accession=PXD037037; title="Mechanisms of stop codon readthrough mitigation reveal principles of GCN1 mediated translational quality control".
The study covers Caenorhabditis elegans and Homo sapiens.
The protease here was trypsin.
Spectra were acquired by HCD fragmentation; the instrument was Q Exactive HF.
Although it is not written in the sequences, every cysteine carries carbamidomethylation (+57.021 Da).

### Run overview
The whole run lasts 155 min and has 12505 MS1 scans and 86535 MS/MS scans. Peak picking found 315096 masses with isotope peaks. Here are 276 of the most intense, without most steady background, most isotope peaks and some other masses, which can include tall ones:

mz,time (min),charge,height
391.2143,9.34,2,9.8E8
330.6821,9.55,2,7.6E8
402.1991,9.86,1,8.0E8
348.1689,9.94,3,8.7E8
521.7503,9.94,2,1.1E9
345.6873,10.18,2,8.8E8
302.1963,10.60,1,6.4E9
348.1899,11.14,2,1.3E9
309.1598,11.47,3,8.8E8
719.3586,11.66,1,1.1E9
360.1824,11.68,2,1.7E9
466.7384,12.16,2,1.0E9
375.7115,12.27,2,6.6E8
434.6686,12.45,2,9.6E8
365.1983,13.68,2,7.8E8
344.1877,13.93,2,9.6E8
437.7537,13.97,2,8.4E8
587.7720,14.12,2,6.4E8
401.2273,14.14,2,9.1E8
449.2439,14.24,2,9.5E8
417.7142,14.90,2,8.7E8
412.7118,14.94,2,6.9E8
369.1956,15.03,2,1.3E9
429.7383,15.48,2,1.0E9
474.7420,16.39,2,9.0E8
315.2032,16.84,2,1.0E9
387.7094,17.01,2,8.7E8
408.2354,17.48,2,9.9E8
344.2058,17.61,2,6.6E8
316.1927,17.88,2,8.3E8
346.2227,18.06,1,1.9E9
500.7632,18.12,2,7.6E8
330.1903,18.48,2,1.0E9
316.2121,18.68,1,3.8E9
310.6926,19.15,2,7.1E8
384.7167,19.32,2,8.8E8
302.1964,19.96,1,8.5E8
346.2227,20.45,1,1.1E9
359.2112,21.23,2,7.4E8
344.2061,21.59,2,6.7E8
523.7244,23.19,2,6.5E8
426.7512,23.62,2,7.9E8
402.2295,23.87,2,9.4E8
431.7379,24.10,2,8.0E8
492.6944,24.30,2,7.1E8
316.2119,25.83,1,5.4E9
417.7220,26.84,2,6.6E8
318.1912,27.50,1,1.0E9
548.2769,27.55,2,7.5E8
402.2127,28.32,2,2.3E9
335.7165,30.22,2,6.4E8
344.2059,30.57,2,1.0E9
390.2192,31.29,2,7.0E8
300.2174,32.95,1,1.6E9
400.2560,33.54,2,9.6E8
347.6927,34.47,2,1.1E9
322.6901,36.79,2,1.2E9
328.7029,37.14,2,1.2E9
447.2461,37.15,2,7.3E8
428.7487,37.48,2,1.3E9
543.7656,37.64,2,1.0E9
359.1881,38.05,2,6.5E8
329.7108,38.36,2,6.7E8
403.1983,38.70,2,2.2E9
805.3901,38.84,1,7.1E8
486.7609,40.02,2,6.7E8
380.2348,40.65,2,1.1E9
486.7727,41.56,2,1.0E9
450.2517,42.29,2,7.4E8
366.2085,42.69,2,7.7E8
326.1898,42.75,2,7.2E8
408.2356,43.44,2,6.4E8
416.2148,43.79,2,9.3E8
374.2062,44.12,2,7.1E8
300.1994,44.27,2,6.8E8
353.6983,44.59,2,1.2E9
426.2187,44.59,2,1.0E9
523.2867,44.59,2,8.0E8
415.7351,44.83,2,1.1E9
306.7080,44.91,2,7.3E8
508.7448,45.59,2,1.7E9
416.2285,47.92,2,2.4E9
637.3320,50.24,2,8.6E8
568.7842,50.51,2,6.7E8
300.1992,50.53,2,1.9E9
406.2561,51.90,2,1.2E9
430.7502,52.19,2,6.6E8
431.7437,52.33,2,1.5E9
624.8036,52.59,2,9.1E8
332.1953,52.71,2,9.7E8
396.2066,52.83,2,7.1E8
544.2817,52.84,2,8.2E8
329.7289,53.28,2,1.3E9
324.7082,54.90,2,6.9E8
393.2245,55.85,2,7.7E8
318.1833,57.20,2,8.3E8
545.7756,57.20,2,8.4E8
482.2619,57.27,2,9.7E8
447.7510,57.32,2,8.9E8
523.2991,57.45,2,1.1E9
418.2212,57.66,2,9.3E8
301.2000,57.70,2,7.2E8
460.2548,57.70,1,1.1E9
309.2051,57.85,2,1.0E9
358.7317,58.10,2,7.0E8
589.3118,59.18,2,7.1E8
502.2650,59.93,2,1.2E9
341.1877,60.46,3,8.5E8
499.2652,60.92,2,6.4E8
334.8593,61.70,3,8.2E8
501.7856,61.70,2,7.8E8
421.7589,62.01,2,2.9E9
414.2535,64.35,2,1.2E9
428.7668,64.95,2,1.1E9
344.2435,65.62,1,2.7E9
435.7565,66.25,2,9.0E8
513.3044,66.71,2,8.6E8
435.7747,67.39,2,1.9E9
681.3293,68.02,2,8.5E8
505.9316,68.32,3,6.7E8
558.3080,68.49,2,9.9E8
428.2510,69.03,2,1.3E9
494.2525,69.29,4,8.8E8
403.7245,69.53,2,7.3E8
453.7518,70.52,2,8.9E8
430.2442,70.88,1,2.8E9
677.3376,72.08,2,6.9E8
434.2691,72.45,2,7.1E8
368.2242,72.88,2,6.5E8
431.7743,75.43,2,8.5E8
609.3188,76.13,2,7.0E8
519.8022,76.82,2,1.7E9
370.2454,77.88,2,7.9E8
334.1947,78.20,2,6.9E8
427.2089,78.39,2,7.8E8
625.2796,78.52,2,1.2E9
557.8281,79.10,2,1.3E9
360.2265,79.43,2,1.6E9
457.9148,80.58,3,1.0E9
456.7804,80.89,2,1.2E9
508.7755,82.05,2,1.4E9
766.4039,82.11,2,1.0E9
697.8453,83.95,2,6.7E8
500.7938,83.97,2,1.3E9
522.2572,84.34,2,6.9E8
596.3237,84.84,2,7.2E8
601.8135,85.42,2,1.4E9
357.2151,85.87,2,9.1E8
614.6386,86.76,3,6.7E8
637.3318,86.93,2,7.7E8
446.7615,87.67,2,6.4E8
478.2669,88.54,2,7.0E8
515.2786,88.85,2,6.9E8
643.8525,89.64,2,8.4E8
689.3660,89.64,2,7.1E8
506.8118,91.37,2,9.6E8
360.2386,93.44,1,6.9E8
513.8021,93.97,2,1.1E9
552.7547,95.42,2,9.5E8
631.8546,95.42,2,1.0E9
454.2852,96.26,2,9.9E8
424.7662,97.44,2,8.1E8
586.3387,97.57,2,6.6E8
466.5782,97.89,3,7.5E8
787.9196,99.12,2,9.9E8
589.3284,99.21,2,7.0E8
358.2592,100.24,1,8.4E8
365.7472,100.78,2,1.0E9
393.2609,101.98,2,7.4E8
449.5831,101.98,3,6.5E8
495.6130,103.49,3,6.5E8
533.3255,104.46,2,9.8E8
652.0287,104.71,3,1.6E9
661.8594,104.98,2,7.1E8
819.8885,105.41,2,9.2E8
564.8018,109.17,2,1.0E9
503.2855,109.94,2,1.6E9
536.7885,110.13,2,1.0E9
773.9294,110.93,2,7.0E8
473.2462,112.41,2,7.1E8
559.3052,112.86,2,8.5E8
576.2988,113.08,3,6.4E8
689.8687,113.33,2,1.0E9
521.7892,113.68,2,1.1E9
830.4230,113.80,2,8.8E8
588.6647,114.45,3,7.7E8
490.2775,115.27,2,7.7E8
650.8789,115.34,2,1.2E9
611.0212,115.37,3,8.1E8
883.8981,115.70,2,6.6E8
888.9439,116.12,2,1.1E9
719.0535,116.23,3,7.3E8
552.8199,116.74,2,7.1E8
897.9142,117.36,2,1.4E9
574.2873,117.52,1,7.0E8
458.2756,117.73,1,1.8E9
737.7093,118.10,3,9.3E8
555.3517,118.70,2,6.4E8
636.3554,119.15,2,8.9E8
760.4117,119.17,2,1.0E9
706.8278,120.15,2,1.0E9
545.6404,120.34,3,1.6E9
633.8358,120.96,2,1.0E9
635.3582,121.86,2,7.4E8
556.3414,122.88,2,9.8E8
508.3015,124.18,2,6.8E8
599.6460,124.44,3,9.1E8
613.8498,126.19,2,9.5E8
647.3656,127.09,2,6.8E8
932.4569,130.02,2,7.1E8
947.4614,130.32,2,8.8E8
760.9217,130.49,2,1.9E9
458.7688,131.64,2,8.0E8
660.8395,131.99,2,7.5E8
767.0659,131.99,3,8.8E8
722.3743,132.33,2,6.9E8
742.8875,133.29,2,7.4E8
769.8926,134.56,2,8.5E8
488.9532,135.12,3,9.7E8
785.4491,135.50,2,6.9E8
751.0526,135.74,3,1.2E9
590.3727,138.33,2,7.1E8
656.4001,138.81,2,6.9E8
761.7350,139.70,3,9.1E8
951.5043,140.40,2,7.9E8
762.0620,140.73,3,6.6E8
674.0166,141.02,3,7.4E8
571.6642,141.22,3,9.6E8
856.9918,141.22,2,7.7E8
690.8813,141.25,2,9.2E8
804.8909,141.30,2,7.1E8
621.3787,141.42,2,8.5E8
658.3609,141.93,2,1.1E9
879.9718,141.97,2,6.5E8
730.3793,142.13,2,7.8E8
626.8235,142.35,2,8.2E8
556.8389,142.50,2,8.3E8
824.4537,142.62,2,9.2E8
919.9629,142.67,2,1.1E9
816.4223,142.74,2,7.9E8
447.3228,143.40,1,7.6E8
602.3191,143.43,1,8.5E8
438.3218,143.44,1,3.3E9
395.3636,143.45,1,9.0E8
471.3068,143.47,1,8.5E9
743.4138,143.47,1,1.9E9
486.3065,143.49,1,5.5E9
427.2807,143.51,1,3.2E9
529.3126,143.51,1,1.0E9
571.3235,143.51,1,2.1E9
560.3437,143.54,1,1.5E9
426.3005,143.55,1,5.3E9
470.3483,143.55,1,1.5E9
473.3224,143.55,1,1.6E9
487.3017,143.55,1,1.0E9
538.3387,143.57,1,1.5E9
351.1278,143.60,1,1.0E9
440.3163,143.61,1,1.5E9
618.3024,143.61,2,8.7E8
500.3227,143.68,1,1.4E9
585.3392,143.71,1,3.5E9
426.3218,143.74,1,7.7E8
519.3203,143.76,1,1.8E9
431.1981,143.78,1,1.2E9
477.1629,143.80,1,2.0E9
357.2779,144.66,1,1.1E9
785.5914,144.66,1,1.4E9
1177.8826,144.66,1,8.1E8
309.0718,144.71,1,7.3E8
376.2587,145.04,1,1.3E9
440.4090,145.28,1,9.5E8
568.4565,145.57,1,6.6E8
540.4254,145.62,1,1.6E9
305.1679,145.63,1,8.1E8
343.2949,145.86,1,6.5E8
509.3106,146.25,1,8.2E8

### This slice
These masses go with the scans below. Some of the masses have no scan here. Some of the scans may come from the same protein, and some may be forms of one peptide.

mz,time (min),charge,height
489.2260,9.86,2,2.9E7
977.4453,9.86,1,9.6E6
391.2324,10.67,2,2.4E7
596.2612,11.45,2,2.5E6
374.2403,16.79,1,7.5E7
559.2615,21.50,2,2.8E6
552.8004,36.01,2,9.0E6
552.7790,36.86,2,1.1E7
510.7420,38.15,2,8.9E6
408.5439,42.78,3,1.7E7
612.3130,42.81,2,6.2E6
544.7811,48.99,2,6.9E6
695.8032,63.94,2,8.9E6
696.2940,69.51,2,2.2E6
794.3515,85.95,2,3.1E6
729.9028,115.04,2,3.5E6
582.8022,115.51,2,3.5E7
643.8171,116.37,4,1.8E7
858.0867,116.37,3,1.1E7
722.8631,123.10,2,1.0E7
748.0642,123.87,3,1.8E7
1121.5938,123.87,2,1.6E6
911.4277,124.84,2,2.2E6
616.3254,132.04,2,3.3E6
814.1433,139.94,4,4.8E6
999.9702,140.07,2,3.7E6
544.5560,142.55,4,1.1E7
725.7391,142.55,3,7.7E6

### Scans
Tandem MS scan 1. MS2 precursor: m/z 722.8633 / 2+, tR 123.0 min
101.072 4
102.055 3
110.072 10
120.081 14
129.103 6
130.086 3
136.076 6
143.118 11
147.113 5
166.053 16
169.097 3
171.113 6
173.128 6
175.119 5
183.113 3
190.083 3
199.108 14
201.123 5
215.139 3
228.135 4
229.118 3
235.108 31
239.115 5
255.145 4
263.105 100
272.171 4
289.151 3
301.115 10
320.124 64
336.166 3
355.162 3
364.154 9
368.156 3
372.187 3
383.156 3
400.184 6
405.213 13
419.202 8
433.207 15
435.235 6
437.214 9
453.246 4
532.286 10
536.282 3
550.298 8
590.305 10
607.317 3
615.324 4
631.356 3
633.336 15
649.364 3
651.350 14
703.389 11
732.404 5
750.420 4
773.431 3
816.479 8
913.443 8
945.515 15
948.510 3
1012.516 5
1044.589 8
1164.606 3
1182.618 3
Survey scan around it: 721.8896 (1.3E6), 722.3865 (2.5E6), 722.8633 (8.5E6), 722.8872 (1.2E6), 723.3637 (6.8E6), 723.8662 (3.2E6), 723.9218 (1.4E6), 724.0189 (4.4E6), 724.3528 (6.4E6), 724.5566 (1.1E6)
Peptide call: DFGIVPTHTITPM(ox)
Estimated confidence: 98%
Other possibilities: none close
From: Saccharopine dehydrogenase (aass-1, U4PFH6)
Fragment matches: 102.06: y1-CH4SO, 110.07: immonium H, 120.08: immonium F, 143.12: internal GI-CO, 166.05: y1, 171.11: internal GI, 199.11: y2-CH4SO, 215.14: internal TI, 235.11: a2, 239.12: internal TH, 263.11: b2, 320.12: b3, 336.17: internal PTH, 364.15: y3, 405.21: a4, 433.21: b4, 435.24: internal VPTH, 437.21: internal PTHT, 453.25: internal THTI, 550.30: internal PTHTI, 651.35: y6-CH4SO, 913.44: y8, 948.51: y9-CH4SO, 1012.52: y9, 1164.61: b11-H2O, 1182.62: b11

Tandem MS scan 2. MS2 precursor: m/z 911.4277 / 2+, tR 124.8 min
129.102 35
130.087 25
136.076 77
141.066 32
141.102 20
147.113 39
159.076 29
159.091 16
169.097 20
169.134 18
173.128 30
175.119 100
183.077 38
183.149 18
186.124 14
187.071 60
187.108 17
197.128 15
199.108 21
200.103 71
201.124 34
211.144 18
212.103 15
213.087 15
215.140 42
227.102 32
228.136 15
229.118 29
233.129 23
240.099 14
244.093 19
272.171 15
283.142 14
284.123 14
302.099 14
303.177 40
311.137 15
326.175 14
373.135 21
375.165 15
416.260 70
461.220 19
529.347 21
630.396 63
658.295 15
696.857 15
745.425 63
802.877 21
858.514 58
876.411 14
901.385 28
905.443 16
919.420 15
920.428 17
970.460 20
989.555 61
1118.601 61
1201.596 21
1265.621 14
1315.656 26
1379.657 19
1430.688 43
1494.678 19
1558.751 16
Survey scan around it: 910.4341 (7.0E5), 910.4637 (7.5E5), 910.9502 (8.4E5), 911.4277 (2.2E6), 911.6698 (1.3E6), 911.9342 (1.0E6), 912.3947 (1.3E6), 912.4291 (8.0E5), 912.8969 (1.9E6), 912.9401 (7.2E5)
Peptide call: AQQDNM(ox)EMLDTILQR
Estimated confidence: 99%
Other possibilities: none close
From: Saccharopine dehydrogenase (aass-1, U4PFH6)
Fragment matches: 175.12: y1, 183.08: b2-NH3, 200.10: b2, 303.18: y2, 311.14: b3-NH3, 416.26: y3, 529.35: y4, 630.40: y5, 745.43: y6, 802.88: y13-H2O 2+, 858.51: y7, 989.56: y8, 1118.60: y9, 1265.62: y10, 1379.66: y11, 1494.68: y12, 1558.75: y13-CH4SO

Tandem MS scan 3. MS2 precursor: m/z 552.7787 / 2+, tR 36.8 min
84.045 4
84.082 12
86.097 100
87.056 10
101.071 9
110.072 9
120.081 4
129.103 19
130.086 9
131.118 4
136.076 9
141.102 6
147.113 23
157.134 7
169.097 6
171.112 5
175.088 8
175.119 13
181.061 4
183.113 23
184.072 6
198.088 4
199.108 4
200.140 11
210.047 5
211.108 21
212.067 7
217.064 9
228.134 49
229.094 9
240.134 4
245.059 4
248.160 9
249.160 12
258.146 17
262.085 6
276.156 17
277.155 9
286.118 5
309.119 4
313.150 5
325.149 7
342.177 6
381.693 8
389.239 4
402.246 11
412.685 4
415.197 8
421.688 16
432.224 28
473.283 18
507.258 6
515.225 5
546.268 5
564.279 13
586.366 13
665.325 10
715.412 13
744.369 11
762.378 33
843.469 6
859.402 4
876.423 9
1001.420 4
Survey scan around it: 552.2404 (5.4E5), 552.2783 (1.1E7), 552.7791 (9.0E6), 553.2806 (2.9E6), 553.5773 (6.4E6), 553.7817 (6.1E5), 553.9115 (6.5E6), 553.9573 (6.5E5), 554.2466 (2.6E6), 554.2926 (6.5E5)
Peptide call: M(ox)NQELAGAVR
Estimated confidence: 99%
Other possibilities: none close
From: Thymosin beta (tth-1, O17389)
Fragment matches: 84.05: immonium E-H2O, 86.10: immonium L/I, 87.06: immonium N, 101.07: immonium Q, 175.12: y1, 198.09: b2-CH4SO, 228.13: internal GAV, 245.06: b2-NH3, 262.09: b2, 402.25: y4, 473.28: y5, 586.37: y6, 715.41: y7, 843.47: y8

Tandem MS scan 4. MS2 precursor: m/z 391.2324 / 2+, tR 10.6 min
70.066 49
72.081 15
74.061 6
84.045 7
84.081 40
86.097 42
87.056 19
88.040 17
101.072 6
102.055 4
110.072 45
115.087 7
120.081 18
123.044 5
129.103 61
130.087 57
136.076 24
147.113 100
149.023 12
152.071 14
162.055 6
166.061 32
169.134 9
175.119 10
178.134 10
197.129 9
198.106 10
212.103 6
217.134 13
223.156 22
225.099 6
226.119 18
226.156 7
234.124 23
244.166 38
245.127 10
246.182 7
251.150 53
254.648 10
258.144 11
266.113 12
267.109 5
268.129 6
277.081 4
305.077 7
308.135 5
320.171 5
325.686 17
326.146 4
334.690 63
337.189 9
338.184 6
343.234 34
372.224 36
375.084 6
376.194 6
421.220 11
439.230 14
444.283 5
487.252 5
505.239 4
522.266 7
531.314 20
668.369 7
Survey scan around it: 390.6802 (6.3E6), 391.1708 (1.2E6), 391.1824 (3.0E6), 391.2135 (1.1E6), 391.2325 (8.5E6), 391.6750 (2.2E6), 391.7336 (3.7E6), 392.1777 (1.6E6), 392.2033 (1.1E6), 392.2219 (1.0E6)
Peptide call: LHSTPVK
Estimated confidence: 99%
Other possibilities: none close
From: Thymosin beta (tth-1, O17389)
Fragment matches: 70.07: immonium P, 72.08: immonium V, 74.06: immonium T, 84.08: immonium K-NH3, 86.10: immonium L/I, 110.07: immonium H, 129.10: y1-H2O, 130.09: y1-NH3, 147.11: y1, 169.13: internal PV-CO, 197.13: internal PV, 223.16: a2, 225.10: internal HS, 246.18: y2, 251.15: b2, 308.14: internal HST-H2O, 320.17: b3-H2O, 325.69: y6-H2O 2+, 326.15: internal HST, 334.69: y6 2+, 338.18: b3, 343.23: y3, 421.22: b4-H2O, 439.23: b4, 444.28: y4, 531.31: y5, 668.37: y6

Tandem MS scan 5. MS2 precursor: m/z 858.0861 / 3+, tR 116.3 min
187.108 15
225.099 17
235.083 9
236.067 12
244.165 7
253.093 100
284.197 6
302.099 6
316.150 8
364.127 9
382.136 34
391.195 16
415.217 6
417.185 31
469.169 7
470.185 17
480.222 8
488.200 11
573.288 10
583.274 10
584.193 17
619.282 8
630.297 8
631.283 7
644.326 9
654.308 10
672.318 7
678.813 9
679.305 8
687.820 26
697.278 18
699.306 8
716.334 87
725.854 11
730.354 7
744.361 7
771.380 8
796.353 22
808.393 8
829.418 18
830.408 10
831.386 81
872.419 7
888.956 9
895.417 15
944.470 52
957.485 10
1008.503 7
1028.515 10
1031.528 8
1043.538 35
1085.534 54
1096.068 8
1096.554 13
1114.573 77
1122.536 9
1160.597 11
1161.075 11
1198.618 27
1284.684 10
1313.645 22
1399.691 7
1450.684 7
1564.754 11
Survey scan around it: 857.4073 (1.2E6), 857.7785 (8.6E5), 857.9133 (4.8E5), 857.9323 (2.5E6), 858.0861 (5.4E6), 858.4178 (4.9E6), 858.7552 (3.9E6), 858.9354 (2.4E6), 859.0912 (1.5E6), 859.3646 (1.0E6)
Peptide call: DHESDLVVLNHDIGAQLPGGNSER
Estimated confidence: 99%
Other possibilities: none close
From: Saccharopine dehydrogenase (aass-1, U4PFH6)
Fragment matches: 225.10: a2, 253.09: b2, 316.15: internal SDL, 364.13: b3-H2O, 382.14: b3, 391.20: y3, 415.22: y8 2+, 469.17: b4, 480.22: internal LNHD, 584.19: b5, 619.28: y6, 630.30: b11 2+, 678.81: b12-H2O 2+, 679.31: b12-NH3 2+, 687.82: b12 2+, 697.28: b6, 699.31: y7-NH3, 716.33: y7, 725.85: y14 2+, 744.36: b13 2+, 796.35: b7, 808.39: b15 2+, 829.42: y8, 830.41: y16-H2O 2+, 872.42: b16 2+, 888.96: y17 2+, 895.42: b8, 957.49: y9, 1008.50: b9, 1028.52: y10, 1043.54: y20-H2O 2+, 1085.53: y11, 1096.07: y21 2+, 1122.54: b10, 1160.60: y22 2+, 1198.62: y12, 1313.65: y13, 1564.75: y15

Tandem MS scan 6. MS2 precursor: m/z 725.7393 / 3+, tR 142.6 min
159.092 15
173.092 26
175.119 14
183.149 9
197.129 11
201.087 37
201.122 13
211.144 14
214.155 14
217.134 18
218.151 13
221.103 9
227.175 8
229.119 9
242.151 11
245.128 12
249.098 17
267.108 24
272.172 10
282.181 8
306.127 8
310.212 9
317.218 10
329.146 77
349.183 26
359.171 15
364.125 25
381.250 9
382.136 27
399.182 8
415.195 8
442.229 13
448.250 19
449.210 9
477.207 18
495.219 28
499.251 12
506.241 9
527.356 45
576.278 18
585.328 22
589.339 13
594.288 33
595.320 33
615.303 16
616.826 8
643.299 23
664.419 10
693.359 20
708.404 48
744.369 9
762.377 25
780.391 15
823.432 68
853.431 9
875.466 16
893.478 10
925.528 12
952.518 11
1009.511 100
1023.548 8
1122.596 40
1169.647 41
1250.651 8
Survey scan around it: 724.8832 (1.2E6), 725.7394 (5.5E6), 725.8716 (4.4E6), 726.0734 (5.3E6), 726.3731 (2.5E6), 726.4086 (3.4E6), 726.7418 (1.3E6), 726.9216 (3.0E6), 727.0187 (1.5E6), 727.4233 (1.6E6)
Peptide call: EHDLVVSLLPFNFHPLVAK
Estimated confidence: 99%
Other possibilities: none close
From: Saccharopine dehydrogenase (aass-1, U4PFH6)
Fragment matches: 201.12: y2-NH3, 218.15: y2, 249.10: b2-H2O, 267.11: b2, 310.21: internal PLV, 317.22: y3, 359.17: internal PFN, 364.13: b3-H2O, 381.25: internal PLVA, 382.14: b3, 477.21: b4-H2O, 495.22: b4, 506.24: internal PFNF, 527.36: y5, 576.28: b5-H2O, 585.33: y10 2+, 594.29: b5, 643.30: internal PFNFH, 664.42: y6, 693.36: b6, 762.38: b7-H2O, 780.39: b7, 875.47: b8-H2O, 893.48: b8, 925.53: y8, 1169.65: y10

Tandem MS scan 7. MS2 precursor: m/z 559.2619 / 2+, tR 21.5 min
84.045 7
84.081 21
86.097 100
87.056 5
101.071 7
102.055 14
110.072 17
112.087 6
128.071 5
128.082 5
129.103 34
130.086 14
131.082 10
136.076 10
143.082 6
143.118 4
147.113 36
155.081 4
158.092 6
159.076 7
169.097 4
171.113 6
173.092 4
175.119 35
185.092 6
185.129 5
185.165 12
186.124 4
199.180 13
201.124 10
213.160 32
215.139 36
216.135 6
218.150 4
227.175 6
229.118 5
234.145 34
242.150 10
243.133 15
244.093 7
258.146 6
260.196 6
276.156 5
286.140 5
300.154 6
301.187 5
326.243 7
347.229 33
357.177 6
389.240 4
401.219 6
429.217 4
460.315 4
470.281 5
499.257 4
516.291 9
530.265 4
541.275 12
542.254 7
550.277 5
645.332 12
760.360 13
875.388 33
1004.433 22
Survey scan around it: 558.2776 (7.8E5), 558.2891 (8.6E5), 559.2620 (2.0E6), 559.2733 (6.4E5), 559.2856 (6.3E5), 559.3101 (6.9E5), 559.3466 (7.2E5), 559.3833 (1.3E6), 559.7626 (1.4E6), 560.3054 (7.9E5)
Peptide call: IEDDEQNVR
Estimated confidence: 99%
Other possibilities: none close
From: DRIM domain-containing protein (utp-20, Q19545)
Fragment matches: 84.05: immonium E-H2O, 86.10: immonium L/I, 87.06: immonium N, 101.07: immonium Q, 102.06: immonium E, 112.09: immonium R-NH3, 158.09: y1-NH3, 175.12: y1, 215.14: a2, 243.13: b2, 516.29: y4, 645.33: y5, 760.36: y6, 875.39: y7, 1004.43: y8

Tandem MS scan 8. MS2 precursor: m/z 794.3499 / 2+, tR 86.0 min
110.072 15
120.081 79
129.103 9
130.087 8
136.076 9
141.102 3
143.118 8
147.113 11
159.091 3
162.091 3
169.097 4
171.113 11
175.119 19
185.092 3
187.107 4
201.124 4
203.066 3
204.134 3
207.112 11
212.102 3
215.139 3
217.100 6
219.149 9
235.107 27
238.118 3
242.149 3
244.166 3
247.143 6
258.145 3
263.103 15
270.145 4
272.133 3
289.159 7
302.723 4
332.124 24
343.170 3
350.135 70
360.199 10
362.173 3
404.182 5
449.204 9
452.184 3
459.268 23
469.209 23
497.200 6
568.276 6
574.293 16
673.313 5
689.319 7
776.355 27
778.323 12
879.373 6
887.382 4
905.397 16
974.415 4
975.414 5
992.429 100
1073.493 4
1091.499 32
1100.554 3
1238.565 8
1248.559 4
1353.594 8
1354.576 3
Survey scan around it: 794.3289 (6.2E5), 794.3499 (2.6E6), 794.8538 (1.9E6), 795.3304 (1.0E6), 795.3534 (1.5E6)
Peptide call: FSDFVSESDDVANR
Estimated confidence: 99%
Other possibilities: none close
From: DRIM domain-containing protein (utp-20, Q19545)
Fragment matches: 120.08: immonium F, 143.12: internal VA-CO, 169.10: internal VS-H2O, 171.11: internal VA, 175.12: y1, 187.11: internal VS, 203.07: internal SD, 207.11: a2, 217.10: b2-H2O, 219.15: internal FV-CO, 235.11: b2, 247.14: internal FV, 263.10: internal DF, 272.13: y2-NH3, 289.16: y2, 332.12: b3-H2O, 343.17: y3-NH3, 350.14: b3, 360.20: y3, 362.17: internal DFV, 449.20: internal SDFV, 459.27: y4, 469.21: a4, 497.20: b4, 574.29: y5, 689.32: y6, 776.36: y7, 887.38: y8-H2O, 905.40: y8, 974.42: y9-H2O, 975.41: y9-H2O isotope, 992.43: y9, 1073.49: y10-H2O, 1091.50: y10, 1238.57: y11, 1353.59: y12

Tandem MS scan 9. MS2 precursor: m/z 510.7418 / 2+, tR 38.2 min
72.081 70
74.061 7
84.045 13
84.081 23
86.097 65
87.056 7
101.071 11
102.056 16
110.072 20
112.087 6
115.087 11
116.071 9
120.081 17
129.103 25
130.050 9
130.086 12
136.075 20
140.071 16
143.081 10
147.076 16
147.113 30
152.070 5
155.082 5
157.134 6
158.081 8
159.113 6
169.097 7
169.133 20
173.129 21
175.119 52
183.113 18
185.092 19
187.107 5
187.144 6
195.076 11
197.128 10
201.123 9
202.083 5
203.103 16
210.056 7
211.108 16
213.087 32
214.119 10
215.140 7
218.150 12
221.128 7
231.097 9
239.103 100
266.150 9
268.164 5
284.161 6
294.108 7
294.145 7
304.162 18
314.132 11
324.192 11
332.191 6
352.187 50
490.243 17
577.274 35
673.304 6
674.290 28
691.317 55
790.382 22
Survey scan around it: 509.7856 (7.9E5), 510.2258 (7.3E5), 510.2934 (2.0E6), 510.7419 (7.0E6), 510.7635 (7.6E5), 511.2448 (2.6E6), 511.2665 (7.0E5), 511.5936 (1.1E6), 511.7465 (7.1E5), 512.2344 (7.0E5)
Peptide call: ETVNSWER
Estimated confidence: 99%
Other possibilities: none close
From: Saccharopine dehydrogenase (aass-1, U4PFH6)
Fragment matches: 72.08: immonium V, 74.06: immonium T, 84.05: immonium E-H2O, 87.06: immonium N, 102.06: a1, 112.09: immonium R-NH3, 175.12: y1, 203.10: a2, 213.09: b2-H2O, 231.10: b2, 304.16: y2, 490.24: y3, 577.27: y4, 673.30: y5-H2O, 674.29: y5-NH3, 691.32: y5, 790.38: y6

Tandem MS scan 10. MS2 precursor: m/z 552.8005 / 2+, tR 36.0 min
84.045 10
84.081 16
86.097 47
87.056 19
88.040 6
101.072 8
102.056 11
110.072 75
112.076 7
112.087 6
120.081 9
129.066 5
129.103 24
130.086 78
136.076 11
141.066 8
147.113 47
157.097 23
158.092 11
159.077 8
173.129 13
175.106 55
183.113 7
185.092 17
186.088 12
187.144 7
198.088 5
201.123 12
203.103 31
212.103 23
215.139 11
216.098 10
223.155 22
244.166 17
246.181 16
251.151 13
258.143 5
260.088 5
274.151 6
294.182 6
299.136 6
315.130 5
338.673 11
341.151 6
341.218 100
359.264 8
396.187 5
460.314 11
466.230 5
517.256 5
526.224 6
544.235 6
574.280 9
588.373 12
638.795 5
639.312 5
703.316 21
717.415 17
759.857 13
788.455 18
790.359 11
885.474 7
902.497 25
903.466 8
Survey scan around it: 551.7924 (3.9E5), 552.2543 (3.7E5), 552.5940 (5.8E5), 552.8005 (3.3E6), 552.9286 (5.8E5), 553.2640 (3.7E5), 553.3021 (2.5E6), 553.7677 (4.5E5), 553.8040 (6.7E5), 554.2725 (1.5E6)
Peptide call: TTNAEQTLVK
Estimated confidence: 90%
Other possibilities: none close
Fragment matches: 84.05: immonium E-H2O, 84.08: immonium K-NH3, 86.10: immonium L/I, 87.06: immonium N, 101.07: immonium Q, 102.06: immonium E, 129.10: y1-H2O, 130.09: y1-NH3, 147.11: y1, 175.11: a2, 185.09: b2-H2O, 203.10: b2, 246.18: y2, 299.14: b3-H2O, 315.13: internal NAE, 359.26: y3, 460.31: y4, 588.37: y5, 717.42: y6, 788.46: y7, 885.47: y8-NH3, 902.50: y8

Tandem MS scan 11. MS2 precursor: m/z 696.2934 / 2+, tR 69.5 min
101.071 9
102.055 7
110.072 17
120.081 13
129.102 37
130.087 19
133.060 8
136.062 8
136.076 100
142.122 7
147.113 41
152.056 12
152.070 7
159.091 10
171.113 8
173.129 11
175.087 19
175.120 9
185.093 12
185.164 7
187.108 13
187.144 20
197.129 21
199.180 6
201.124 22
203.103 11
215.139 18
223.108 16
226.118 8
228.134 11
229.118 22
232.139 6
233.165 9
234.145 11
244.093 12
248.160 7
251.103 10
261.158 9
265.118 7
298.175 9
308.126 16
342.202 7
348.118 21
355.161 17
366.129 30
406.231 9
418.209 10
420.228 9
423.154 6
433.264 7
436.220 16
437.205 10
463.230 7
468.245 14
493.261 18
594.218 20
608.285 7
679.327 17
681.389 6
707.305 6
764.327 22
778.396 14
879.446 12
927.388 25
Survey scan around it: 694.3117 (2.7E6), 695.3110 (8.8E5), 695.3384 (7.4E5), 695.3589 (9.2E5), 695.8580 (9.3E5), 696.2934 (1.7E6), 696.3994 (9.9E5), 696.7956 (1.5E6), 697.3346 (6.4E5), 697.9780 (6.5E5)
Peptide call: YSDVYGLGN(deam)DCK
Estimated confidence: 70%
Other possibilities: none close
From: Saccharopine dehydrogenase (aass-1, U4PFH6), if the peptide is right
Fragment matches: 129.10: y1-H2O, 130.09: y1-NH3, 136.08: immonium Y, 147.11: y1, 223.11: a2, 228.13: internal GLG, 251.10: b2, 348.12: b3-H2O, 366.13: b3, 594.22: y5, 707.31: y6, 764.33: y7, 927.39: y8

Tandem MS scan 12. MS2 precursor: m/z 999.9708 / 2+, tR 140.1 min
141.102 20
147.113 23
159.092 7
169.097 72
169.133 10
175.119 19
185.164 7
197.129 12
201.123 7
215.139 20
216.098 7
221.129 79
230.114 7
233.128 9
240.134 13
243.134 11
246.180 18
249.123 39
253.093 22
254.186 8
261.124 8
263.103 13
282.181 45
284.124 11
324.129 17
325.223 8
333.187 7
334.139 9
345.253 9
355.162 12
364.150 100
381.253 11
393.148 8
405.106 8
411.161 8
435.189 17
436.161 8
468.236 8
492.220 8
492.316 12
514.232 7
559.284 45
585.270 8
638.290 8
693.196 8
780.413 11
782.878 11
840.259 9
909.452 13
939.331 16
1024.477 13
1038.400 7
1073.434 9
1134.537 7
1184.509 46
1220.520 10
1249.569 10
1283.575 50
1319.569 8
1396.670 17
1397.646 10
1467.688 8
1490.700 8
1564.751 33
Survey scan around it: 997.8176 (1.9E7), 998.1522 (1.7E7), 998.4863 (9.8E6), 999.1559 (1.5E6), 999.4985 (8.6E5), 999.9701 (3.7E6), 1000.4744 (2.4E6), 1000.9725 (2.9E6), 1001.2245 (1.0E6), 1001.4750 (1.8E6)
Peptide call: TFDAPAIVCDECQFVVK
Estimated confidence: 99%
Other possibilities: none close
From: Saposin B-type domain-containing protein (spp-10, Q18276)
Fragment matches: 141.10: internal AP-CO, 147.11: y1, 169.10: internal AP, 221.13: a2, 240.13: internal APA, 246.18: y2, 249.12: b2, 263.10: internal FD, 282.18: internal PAI, 284.12: internal DAP, 334.14: internal FDA, 345.25: y3, 355.16: internal DAPA, 364.15: b3, 381.25: internal PAIV, 405.11: internal CDE, 435.19: b4, 492.32: y4, 514.23: b5-H2O, 585.27: b6-H2O, 780.41: y6, 782.88: y13 2+, 909.45: y7, 1024.48: y8, 1184.51: y9, 1283.58: y10, 1396.67: y11, 1467.69: y12, 1564.75: y13

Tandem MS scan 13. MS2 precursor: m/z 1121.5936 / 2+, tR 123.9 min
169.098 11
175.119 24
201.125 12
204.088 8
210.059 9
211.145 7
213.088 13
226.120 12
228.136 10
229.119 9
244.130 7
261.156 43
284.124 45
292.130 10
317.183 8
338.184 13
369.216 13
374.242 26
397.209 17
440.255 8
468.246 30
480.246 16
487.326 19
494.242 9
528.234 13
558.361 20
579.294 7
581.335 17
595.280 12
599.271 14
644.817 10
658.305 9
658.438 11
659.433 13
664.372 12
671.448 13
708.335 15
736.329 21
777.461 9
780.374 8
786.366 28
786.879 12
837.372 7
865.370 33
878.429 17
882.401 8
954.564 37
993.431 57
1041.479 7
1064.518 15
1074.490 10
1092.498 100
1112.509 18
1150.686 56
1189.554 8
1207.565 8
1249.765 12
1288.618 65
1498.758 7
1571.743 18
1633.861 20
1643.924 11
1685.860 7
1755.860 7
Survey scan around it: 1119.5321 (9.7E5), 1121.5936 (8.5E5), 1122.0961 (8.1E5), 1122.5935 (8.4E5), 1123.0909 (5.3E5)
Peptide call: PATEEAHEQVPVPADIALLNK
Estimated confidence: 99%
Other possibilities: none close
From: RNA helicase (ddx-19, Q22308)
Fragment matches: 169.10: b2, 201.13: internal DI-CO, 228.14: internal QV, 229.12: internal DI, 244.13: y2-NH3, 261.16: y2, 284.12: internal PAD, 374.24: y3, 397.21: internal PADI, 468.25: internal PADIA, 480.25: internal PVPAD, 487.33: y4, 494.24: internal HEQV, 528.23: b5, 558.36: y5, 581.34: internal PADIAL, 595.28: b11 2+, 599.27: b6, 644.82: b12 2+, 671.45: y6, 708.34: a7, 736.33: b7, 786.37: b15 2+, 837.37: a8, 865.37: b8, 878.43: b17 2+, 954.56: y9, 993.43: b9, 1074.49: b10-H2O, 1092.50: b10, 1150.69: y11, 1189.55: b11, 1249.77: y12, 1288.62: b12, 1571.74: b15, 1643.92: y15, 1755.86: b17

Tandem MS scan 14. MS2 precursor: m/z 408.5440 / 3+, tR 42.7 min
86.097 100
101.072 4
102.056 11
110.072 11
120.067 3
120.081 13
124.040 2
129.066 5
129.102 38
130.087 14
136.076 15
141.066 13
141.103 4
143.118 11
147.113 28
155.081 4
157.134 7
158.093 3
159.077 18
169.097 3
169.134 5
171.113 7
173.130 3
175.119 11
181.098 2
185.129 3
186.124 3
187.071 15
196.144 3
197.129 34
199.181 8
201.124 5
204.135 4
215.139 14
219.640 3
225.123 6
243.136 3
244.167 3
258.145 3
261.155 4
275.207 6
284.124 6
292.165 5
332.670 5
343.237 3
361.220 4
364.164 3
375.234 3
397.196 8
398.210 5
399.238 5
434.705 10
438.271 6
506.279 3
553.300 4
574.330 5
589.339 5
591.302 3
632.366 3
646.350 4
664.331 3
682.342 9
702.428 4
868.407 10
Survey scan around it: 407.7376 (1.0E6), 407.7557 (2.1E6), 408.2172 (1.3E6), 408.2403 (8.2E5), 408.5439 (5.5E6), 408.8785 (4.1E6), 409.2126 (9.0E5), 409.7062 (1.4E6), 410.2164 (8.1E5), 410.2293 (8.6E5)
Peptide call: ELIGEEDYKK
Estimated confidence: 99%
Other possibilities: none close
From: CAAX prenyl protease 1 homolog (fce-1, Q9XVE5)
Fragment matches: 86.10: immonium L/I, 102.06: a1, 129.10: y1-H2O, 130.09: y1-NH3, 136.08: immonium Y, 143.12: internal IG-CO, 147.11: y1, 159.08: internal GE-CO, 171.11: internal IG, 187.07: internal GE, 215.14: a2, 219.64: y3 2+, 225.12: b2-H2O, 243.14: b2, 275.21: y2, 292.17: internal YK, 332.67: y5-H2O 2+, 434.71: y7 2+, 438.27: y3, 553.30: y4, 664.33: y5-H2O, 682.34: y5, 868.41: y7

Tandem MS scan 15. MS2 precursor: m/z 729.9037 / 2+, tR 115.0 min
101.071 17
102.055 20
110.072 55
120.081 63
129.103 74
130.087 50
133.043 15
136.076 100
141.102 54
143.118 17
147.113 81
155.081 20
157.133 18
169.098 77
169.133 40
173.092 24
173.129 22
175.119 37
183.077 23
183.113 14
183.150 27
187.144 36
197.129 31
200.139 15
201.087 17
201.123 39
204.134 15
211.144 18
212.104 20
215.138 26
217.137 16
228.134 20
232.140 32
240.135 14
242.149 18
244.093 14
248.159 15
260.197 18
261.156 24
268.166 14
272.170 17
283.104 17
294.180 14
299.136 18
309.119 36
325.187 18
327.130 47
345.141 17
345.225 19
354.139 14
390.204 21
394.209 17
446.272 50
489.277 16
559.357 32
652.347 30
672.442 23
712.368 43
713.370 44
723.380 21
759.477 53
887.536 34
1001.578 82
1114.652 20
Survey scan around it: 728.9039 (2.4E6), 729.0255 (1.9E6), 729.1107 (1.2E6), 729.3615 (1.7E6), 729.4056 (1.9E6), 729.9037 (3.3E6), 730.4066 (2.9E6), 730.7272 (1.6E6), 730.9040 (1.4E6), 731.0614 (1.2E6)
Peptide call: EAGSINQSLLTLGR
Estimated confidence: 99%
Other possibilities: none close
From: Kinesin-like protein (bmk-1, G5ECF4)
Fragment matches: 101.07: immonium Q, 102.06: a1, 173.09: a2, 175.12: y1, 183.08: b2-H2O, 201.09: b2, 232.14: y2, 327.13: b4-H2O, 345.14: b4, 345.23: y3, 446.27: y4, 559.36: y5, 672.44: y6, 759.48: y7, 887.54: y8, 1001.58: y9, 1114.65: y10

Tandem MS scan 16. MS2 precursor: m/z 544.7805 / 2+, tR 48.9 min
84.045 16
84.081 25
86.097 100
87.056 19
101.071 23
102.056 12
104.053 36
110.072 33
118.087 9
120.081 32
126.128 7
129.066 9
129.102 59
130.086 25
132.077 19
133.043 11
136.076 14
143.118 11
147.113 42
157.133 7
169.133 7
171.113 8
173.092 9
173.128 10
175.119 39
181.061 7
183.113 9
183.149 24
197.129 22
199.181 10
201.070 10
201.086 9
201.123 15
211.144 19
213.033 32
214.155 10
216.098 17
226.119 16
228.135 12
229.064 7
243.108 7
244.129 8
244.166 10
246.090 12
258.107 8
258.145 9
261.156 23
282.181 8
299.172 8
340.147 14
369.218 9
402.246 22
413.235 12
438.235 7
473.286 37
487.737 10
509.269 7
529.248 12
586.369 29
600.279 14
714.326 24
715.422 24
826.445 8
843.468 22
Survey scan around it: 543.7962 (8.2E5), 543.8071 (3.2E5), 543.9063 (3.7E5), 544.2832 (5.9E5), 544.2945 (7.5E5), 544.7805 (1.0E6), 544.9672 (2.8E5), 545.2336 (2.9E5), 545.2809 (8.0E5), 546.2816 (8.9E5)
Against scan 3, the neutral mass is about 16.00 Da lighter. Shared peaks include that scan's y1, y4, y5, y6 and y8. Moved by the same mass: scan 3's b2 to 246.09.
Peptide call: MNQELAGAVR
Estimated confidence: 99%
Other possibilities: none close
From: Thymosin beta (tth-1, O17389)
Fragment matches: 84.05: immonium E-H2O, 86.10: immonium L/I, 87.06: immonium N, 101.07: immonium Q, 102.06: immonium E, 104.05: immonium M, 175.12: y1, 228.14: internal GAV, 229.06: b2-NH3, 246.09: b2, 299.17: internal AGAV, 402.25: y4, 413.24: y8-H2O 2+, 473.29: y5, 586.37: y6, 826.45: y8-NH3, 843.47: y8

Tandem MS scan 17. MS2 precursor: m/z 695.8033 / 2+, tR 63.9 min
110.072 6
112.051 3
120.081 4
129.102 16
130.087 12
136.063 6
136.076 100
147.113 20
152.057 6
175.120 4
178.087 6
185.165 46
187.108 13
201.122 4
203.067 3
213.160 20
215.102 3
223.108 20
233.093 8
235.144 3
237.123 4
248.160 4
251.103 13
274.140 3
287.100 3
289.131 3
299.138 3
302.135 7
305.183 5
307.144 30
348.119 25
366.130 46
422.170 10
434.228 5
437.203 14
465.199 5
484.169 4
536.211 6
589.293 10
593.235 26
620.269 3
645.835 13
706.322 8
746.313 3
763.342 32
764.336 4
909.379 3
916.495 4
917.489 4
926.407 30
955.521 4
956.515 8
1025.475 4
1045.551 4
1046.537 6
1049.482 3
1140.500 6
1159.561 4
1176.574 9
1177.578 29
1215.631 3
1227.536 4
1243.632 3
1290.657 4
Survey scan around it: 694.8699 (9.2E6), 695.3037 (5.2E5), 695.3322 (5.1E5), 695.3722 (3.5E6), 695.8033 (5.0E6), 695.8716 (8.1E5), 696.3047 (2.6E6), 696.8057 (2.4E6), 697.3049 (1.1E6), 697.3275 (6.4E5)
Peptide call: YSDVYGLGNDCK
Estimated confidence: 99%
Other possibilities: none close
From: Saccharopine dehydrogenase (aass-1, U4PFH6)
Fragment matches: 129.10: y1-H2O, 130.09: y1-NH3, 136.08: immonium Y, 147.11: y1, 187.11: internal DV-CO, 203.07: internal SD, 215.10: internal DV, 223.11: a2, 233.09: b2-H2O, 251.10: b2, 287.10: internal GND, 289.13: y2-H2O, 302.14: internal SDV, 307.14: y2, 348.12: b3-H2O, 366.13: b3, 422.17: y3, 437.20: a4, 465.20: b4, 536.21: y4, 593.24: y5, 706.32: y6, 746.31: y7-NH3, 763.34: y7, 909.38: y8-NH3, 926.41: y8, 1025.48: y9, 1140.50: y10, 1227.54: y11

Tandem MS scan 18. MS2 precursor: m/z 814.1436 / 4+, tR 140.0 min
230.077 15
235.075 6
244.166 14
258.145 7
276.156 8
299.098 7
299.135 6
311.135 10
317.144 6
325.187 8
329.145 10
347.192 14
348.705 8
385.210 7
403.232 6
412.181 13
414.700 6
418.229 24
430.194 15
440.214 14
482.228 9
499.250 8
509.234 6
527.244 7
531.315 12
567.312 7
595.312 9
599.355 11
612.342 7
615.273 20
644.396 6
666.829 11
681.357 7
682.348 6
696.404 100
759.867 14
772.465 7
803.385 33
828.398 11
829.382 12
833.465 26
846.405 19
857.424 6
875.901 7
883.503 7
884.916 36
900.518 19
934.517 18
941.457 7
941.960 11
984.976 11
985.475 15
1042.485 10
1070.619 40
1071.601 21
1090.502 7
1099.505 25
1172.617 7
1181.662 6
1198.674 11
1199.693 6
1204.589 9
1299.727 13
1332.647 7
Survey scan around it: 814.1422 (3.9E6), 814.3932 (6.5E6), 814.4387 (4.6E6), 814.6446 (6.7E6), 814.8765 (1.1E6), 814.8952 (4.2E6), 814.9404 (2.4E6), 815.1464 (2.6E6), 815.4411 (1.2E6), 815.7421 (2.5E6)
Peptide call: LGVDNLSM(ox)PINDSLYSWCTHTHPPVVER
Estimated confidence: 99%
Other possibilities: none close
From: CAAX prenyl protease 1 homolog (fce-1, Q9XVE5)
Fragment matches: 230.08: internal DN, 235.08: internal SM(ox), 325.19: internal PIN, 329.15: internal VDN, 348.71: y6 2+, 385.21: b4, 403.23: y3, 430.19: internal DNLS, 440.21: internal PIND, 482.23: b5-NH3, 499.25: b5, 527.24: internal PINDS, 595.31: b6-NH3, 599.36: y5, 612.34: b6, 666.83: y11 2+, 681.36: b7-H2O, 682.35: b7-NH3, 696.40: y6, 759.87: y12 2+, 803.39: y13 2+, 828.40: b8-H2O, 829.38: b8-NH3, 833.47: y7, 846.41: b8, 875.90: y14-H2O 2+, 884.92: y14 2+, 934.52: y8, 941.46: y15 2+, 941.96: y15 2+ isotope, 984.98: y16 2+, 985.48: y16 2+ isotope, 1042.49: y17 2+, 1090.50: y18-H2O 2+, 1099.51: y18 2+, 1172.62: y10, 1204.59: y20 2+, 1332.65: y11

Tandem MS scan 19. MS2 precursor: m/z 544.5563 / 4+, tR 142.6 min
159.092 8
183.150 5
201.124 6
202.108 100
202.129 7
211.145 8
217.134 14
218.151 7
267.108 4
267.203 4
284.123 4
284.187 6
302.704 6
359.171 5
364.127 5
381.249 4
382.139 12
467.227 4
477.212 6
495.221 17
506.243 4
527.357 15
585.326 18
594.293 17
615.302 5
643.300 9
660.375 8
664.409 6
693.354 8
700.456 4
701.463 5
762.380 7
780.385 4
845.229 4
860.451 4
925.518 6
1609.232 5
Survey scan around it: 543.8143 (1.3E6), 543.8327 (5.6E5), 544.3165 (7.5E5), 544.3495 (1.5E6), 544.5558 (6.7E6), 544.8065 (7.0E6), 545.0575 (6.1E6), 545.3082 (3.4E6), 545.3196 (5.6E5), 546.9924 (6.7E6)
The same neutral mass as scan 6, at another charge and at about the same time. Recurring here: scan 6's b5, b6, b7, y2, y5, y6, y8 and y10 2+.
Peptide call: EHDLVVSLLPFNFHPLVAK
Estimated confidence: 99%
Other possibilities: none close
From: Saccharopine dehydrogenase (aass-1, U4PFH6)
Fragment matches: 201.12: y2-NH3, 218.15: y2, 267.11: b2, 359.17: internal PFN, 364.13: b3-H2O, 381.25: internal PLVA, 382.14: b3, 467.23: a4, 477.21: b4-H2O, 495.22: b4, 527.36: y5, 585.33: y10 2+, 594.29: b5, 643.30: internal PFNFH, 664.41: y6, 693.35: b6, 762.38: b7-H2O, 780.39: b7, 925.52: y8

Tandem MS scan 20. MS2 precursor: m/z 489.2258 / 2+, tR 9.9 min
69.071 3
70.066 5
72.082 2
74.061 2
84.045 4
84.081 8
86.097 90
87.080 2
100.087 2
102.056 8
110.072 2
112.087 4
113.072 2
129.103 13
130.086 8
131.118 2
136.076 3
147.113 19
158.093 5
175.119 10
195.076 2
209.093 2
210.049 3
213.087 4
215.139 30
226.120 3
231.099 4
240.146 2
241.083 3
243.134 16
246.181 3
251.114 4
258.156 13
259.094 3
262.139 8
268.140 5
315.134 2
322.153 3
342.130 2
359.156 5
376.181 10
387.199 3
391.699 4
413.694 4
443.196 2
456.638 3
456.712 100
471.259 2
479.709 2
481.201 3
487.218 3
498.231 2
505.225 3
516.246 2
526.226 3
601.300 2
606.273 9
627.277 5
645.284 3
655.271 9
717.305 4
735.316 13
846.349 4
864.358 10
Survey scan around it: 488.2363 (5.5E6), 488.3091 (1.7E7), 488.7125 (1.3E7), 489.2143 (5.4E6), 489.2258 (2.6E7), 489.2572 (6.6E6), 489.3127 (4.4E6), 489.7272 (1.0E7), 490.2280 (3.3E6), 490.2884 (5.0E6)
Peptide call: IEETENDK
Estimated confidence: 99%
Other possibilities: none close
From: CAAX prenyl protease 1 homolog (fce-1, Q9XVE5)
Fragment matches: 74.06: immonium T, 84.05: immonium E-H2O, 84.08: immonium K-NH3, 86.10: immonium L/I, 102.06: immonium E, 129.10: y1-H2O, 130.09: y1-NH3, 147.11: y1, 213.09: internal ET-H2O, 215.14: a2, 231.10: internal ET, 241.08: internal EE-H2O, 243.13: b2, 259.09: internal EE, 262.14: y2, 359.16: y3-NH3, 376.18: y3, 487.22: y4-H2O, 505.23: y4, 606.27: y5, 717.31: y6-H2O, 735.32: y6, 846.35: y7-H2O, 864.36: y7

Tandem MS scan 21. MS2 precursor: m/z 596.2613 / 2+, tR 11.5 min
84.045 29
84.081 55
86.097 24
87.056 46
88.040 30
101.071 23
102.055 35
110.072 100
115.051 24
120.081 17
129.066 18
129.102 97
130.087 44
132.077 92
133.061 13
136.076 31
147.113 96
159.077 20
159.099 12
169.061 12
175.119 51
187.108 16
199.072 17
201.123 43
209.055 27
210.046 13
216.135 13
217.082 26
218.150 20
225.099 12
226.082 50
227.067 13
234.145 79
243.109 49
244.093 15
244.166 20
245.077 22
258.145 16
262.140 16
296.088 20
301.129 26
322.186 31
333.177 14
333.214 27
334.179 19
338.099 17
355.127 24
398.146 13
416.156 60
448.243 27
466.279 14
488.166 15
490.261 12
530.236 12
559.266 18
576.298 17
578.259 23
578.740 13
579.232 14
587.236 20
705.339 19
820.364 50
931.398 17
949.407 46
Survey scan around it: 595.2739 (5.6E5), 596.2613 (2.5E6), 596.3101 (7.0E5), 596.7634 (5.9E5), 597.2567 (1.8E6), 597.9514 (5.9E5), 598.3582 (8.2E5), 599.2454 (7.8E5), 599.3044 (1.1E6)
Peptide call: NQEDEQDVSK
Estimated confidence: 99%
Other possibilities: none close
From: DRIM domain-containing protein (utp-20, Q19545)
Fragment matches: 84.05: immonium E-H2O, 84.08: immonium K-NH3, 87.06: a1, 88.04: immonium D, 101.07: immonium Q, 102.06: immonium E, 129.10: y1-H2O, 130.09: y1-NH3, 147.11: y1, 216.14: y2-H2O, 225.10: b2-H2O, 226.08: b2-NH3, 234.15: y2, 243.11: b2, 333.21: y3, 355.13: b3-NH3, 448.24: y4, 488.17: internal DEQD, 530.24: y9-H2O 2+, 559.27: y5-NH3, 576.30: y5, 705.34: y6, 820.36: y7, 931.40: y8-H2O, 949.41: y8

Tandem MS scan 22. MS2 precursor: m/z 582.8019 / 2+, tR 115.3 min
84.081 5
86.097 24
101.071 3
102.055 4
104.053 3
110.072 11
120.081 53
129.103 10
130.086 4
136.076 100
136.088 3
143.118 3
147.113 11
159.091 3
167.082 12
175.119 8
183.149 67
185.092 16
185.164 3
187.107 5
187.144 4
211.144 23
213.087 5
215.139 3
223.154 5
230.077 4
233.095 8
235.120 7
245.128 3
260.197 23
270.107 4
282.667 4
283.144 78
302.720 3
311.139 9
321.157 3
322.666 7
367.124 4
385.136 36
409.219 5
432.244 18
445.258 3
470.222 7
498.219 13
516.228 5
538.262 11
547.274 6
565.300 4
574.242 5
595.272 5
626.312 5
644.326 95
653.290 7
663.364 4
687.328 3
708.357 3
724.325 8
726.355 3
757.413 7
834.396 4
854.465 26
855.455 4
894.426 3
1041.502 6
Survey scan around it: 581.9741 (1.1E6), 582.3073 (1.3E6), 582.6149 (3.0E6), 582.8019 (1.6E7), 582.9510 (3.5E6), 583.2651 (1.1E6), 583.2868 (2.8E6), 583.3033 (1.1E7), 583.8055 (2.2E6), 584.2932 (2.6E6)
Peptide call: YFPLPDGDLK
Estimated confidence: 99%
Other possibilities: none close
From: CAAX prenyl protease 1 homolog (fce-1, Q9XVE5)
Fragment matches: 84.08: immonium K-NH3, 86.10: immonium L/I, 120.08: immonium F, 129.10: y1-H2O, 130.09: y1-NH3, 136.08: immonium Y, 147.11: y1, 183.15: internal PL-CO, 185.09: internal PD-CO, 211.14: internal PL, 213.09: internal PD, 245.13: internal FP, 260.20: y2, 270.11: internal PDG, 283.14: a2, 311.14: b2, 322.67: y6 2+, 385.14: internal PDGD, 432.24: y4, 498.22: internal PDGDL, 547.27: y5, 595.27: internal PLPDGD, 626.31: y6-H2O, 644.33: y6, 757.41: y7, 854.47: y8
Further peaks fit a co-eluting peptide: EMPPHIFAVADEAYR/3 at m/z 582.62, with 175.12: y1, 409.22: y3, 538.26: y4, 653.29: y5, 724.33: y6, 894.43: y8, 1041.50: y9

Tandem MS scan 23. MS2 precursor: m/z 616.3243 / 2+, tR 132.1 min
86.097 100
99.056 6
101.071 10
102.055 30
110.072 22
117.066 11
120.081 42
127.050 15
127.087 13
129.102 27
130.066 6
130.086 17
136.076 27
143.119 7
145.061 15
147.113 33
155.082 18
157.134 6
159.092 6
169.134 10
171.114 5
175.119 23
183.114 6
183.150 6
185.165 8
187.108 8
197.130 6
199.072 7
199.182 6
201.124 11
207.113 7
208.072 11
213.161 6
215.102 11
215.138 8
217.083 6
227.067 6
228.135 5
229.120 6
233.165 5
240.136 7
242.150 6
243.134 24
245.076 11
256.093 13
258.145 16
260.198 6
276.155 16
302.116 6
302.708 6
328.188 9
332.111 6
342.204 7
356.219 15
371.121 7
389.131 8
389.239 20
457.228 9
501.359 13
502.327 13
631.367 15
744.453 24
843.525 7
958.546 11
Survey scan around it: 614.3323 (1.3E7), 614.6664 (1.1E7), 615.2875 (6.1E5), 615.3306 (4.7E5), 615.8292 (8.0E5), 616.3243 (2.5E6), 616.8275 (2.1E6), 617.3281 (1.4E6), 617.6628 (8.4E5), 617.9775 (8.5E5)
Peptide call: GSEDVLEILEK
Estimated confidence: 99%
Other possibilities: none close
From: DRIM domain-containing protein (utp-20, Q19545)
Fragment matches: 86.10: immonium L/I, 102.06: immonium E, 117.07: a2, 127.05: b2-H2O, 129.10: y1-H2O, 130.09: y1-NH3, 145.06: b2, 147.11: y1, 185.17: internal VL-CO, 187.11: internal DV-CO, 199.07: internal SE-H2O, 213.16: internal VL, 215.10: internal DV, 215.14: internal LE-CO, 217.08: internal SE, 227.07: internal ED-H2O, 243.13: internal LE, 245.08: internal ED, 256.09: b3-H2O, 258.15: y2-H2O, 276.16: y2, 328.19: internal DVL, 332.11: internal SED, 342.20: internal VLE, 356.22: internal LEI, 371.12: b4-H2O, 389.13: b4, 389.24: y3, 457.23: internal EDVL, 502.33: y4, 631.37: y5, 744.45: y6, 843.53: y7, 958.55: y8

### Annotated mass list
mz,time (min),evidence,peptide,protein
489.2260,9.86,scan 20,IEETENDK,fce-1
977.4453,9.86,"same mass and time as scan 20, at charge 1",IEETENDK,fce-1
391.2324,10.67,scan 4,LHSTPVK,tth-1
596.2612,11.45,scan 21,NQEDEQDVSK,utp-20
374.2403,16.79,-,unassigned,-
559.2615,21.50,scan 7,IEDDEQNVR,utp-20
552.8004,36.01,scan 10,TTNAEQTLVK,-
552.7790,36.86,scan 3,M(ox)NQELAGAVR,tth-1
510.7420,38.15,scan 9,ETVNSWER,aass-1
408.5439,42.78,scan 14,ELIGEEDYKK,fce-1
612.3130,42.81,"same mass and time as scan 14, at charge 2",ELIGEEDYKK,fce-1
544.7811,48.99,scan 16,MNQELAGAVR,tth-1
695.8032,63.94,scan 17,YSDVYGLGNDCK,aass-1
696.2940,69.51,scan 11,YSDVYGLGN(deam)DCK (uncertain),"aass-1, if the peptide is right"
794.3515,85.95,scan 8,FSDFVSESDDVANR,utp-20
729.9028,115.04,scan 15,EAGSINQSLLTLGR,bmk-1
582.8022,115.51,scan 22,YFPLPDGDLK,fce-1
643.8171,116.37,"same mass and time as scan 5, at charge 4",DHESDLVVLNHDIGAQLPGGNSER,aass-1
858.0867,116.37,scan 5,DHESDLVVLNHDIGAQLPGGNSER,aass-1
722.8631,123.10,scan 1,DFGIVPTHTITPM(ox),aass-1
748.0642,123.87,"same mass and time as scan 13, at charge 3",PATEEAHEQVPVPADIALLNK,ddx-19
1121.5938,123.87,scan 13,PATEEAHEQVPVPADIALLNK,ddx-19
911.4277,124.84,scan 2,AQQDNM(ox)EMLDTILQR,aass-1
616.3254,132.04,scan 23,GSEDVLEILEK,utp-20
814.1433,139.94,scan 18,LGVDNLSM(ox)PINDSLYSWCTHTHPPVVER,fce-1
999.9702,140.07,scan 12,TFDAPAIVCDECQFVVK,spp-10
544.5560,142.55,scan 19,EHDLVVSLLPFNFHPLVAK,aass-1
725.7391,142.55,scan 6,EHDLVVSLLPFNFHPLVAK,aass-1

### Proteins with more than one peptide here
- Scans 1, 2, 5, 6, 9, 17 and 19: 6 peptides of Saccharopine dehydrogenase (aass-1, U4PFH6). These scans cover residues 37-44, 121-135, 574-592, 735-746, 857-880 and 940-952 of its 952 residues. Scan 11 may belong here too.
- Scans 3, 4 and 16: 2 peptides of Thymosin beta (tth-1, O17389). These scans cover residues 10-19 and 62-68 of its 151 residues.
- Scans 7, 8, 21 and 23: 4 peptides of DRIM domain-containing protein (utp-20, Q19545). These scans cover residues 559-569, 676-684, 1326-1339 and 1697-1706 of its 2637 residues.
- Scans 14, 18, 20 and 22: 4 peptides of CAAX prenyl protease 1 homolog (fce-1, Q9XVE5). These scans cover residues 44-53, 202-211, 279-286 and 403-430 of its 442 residues.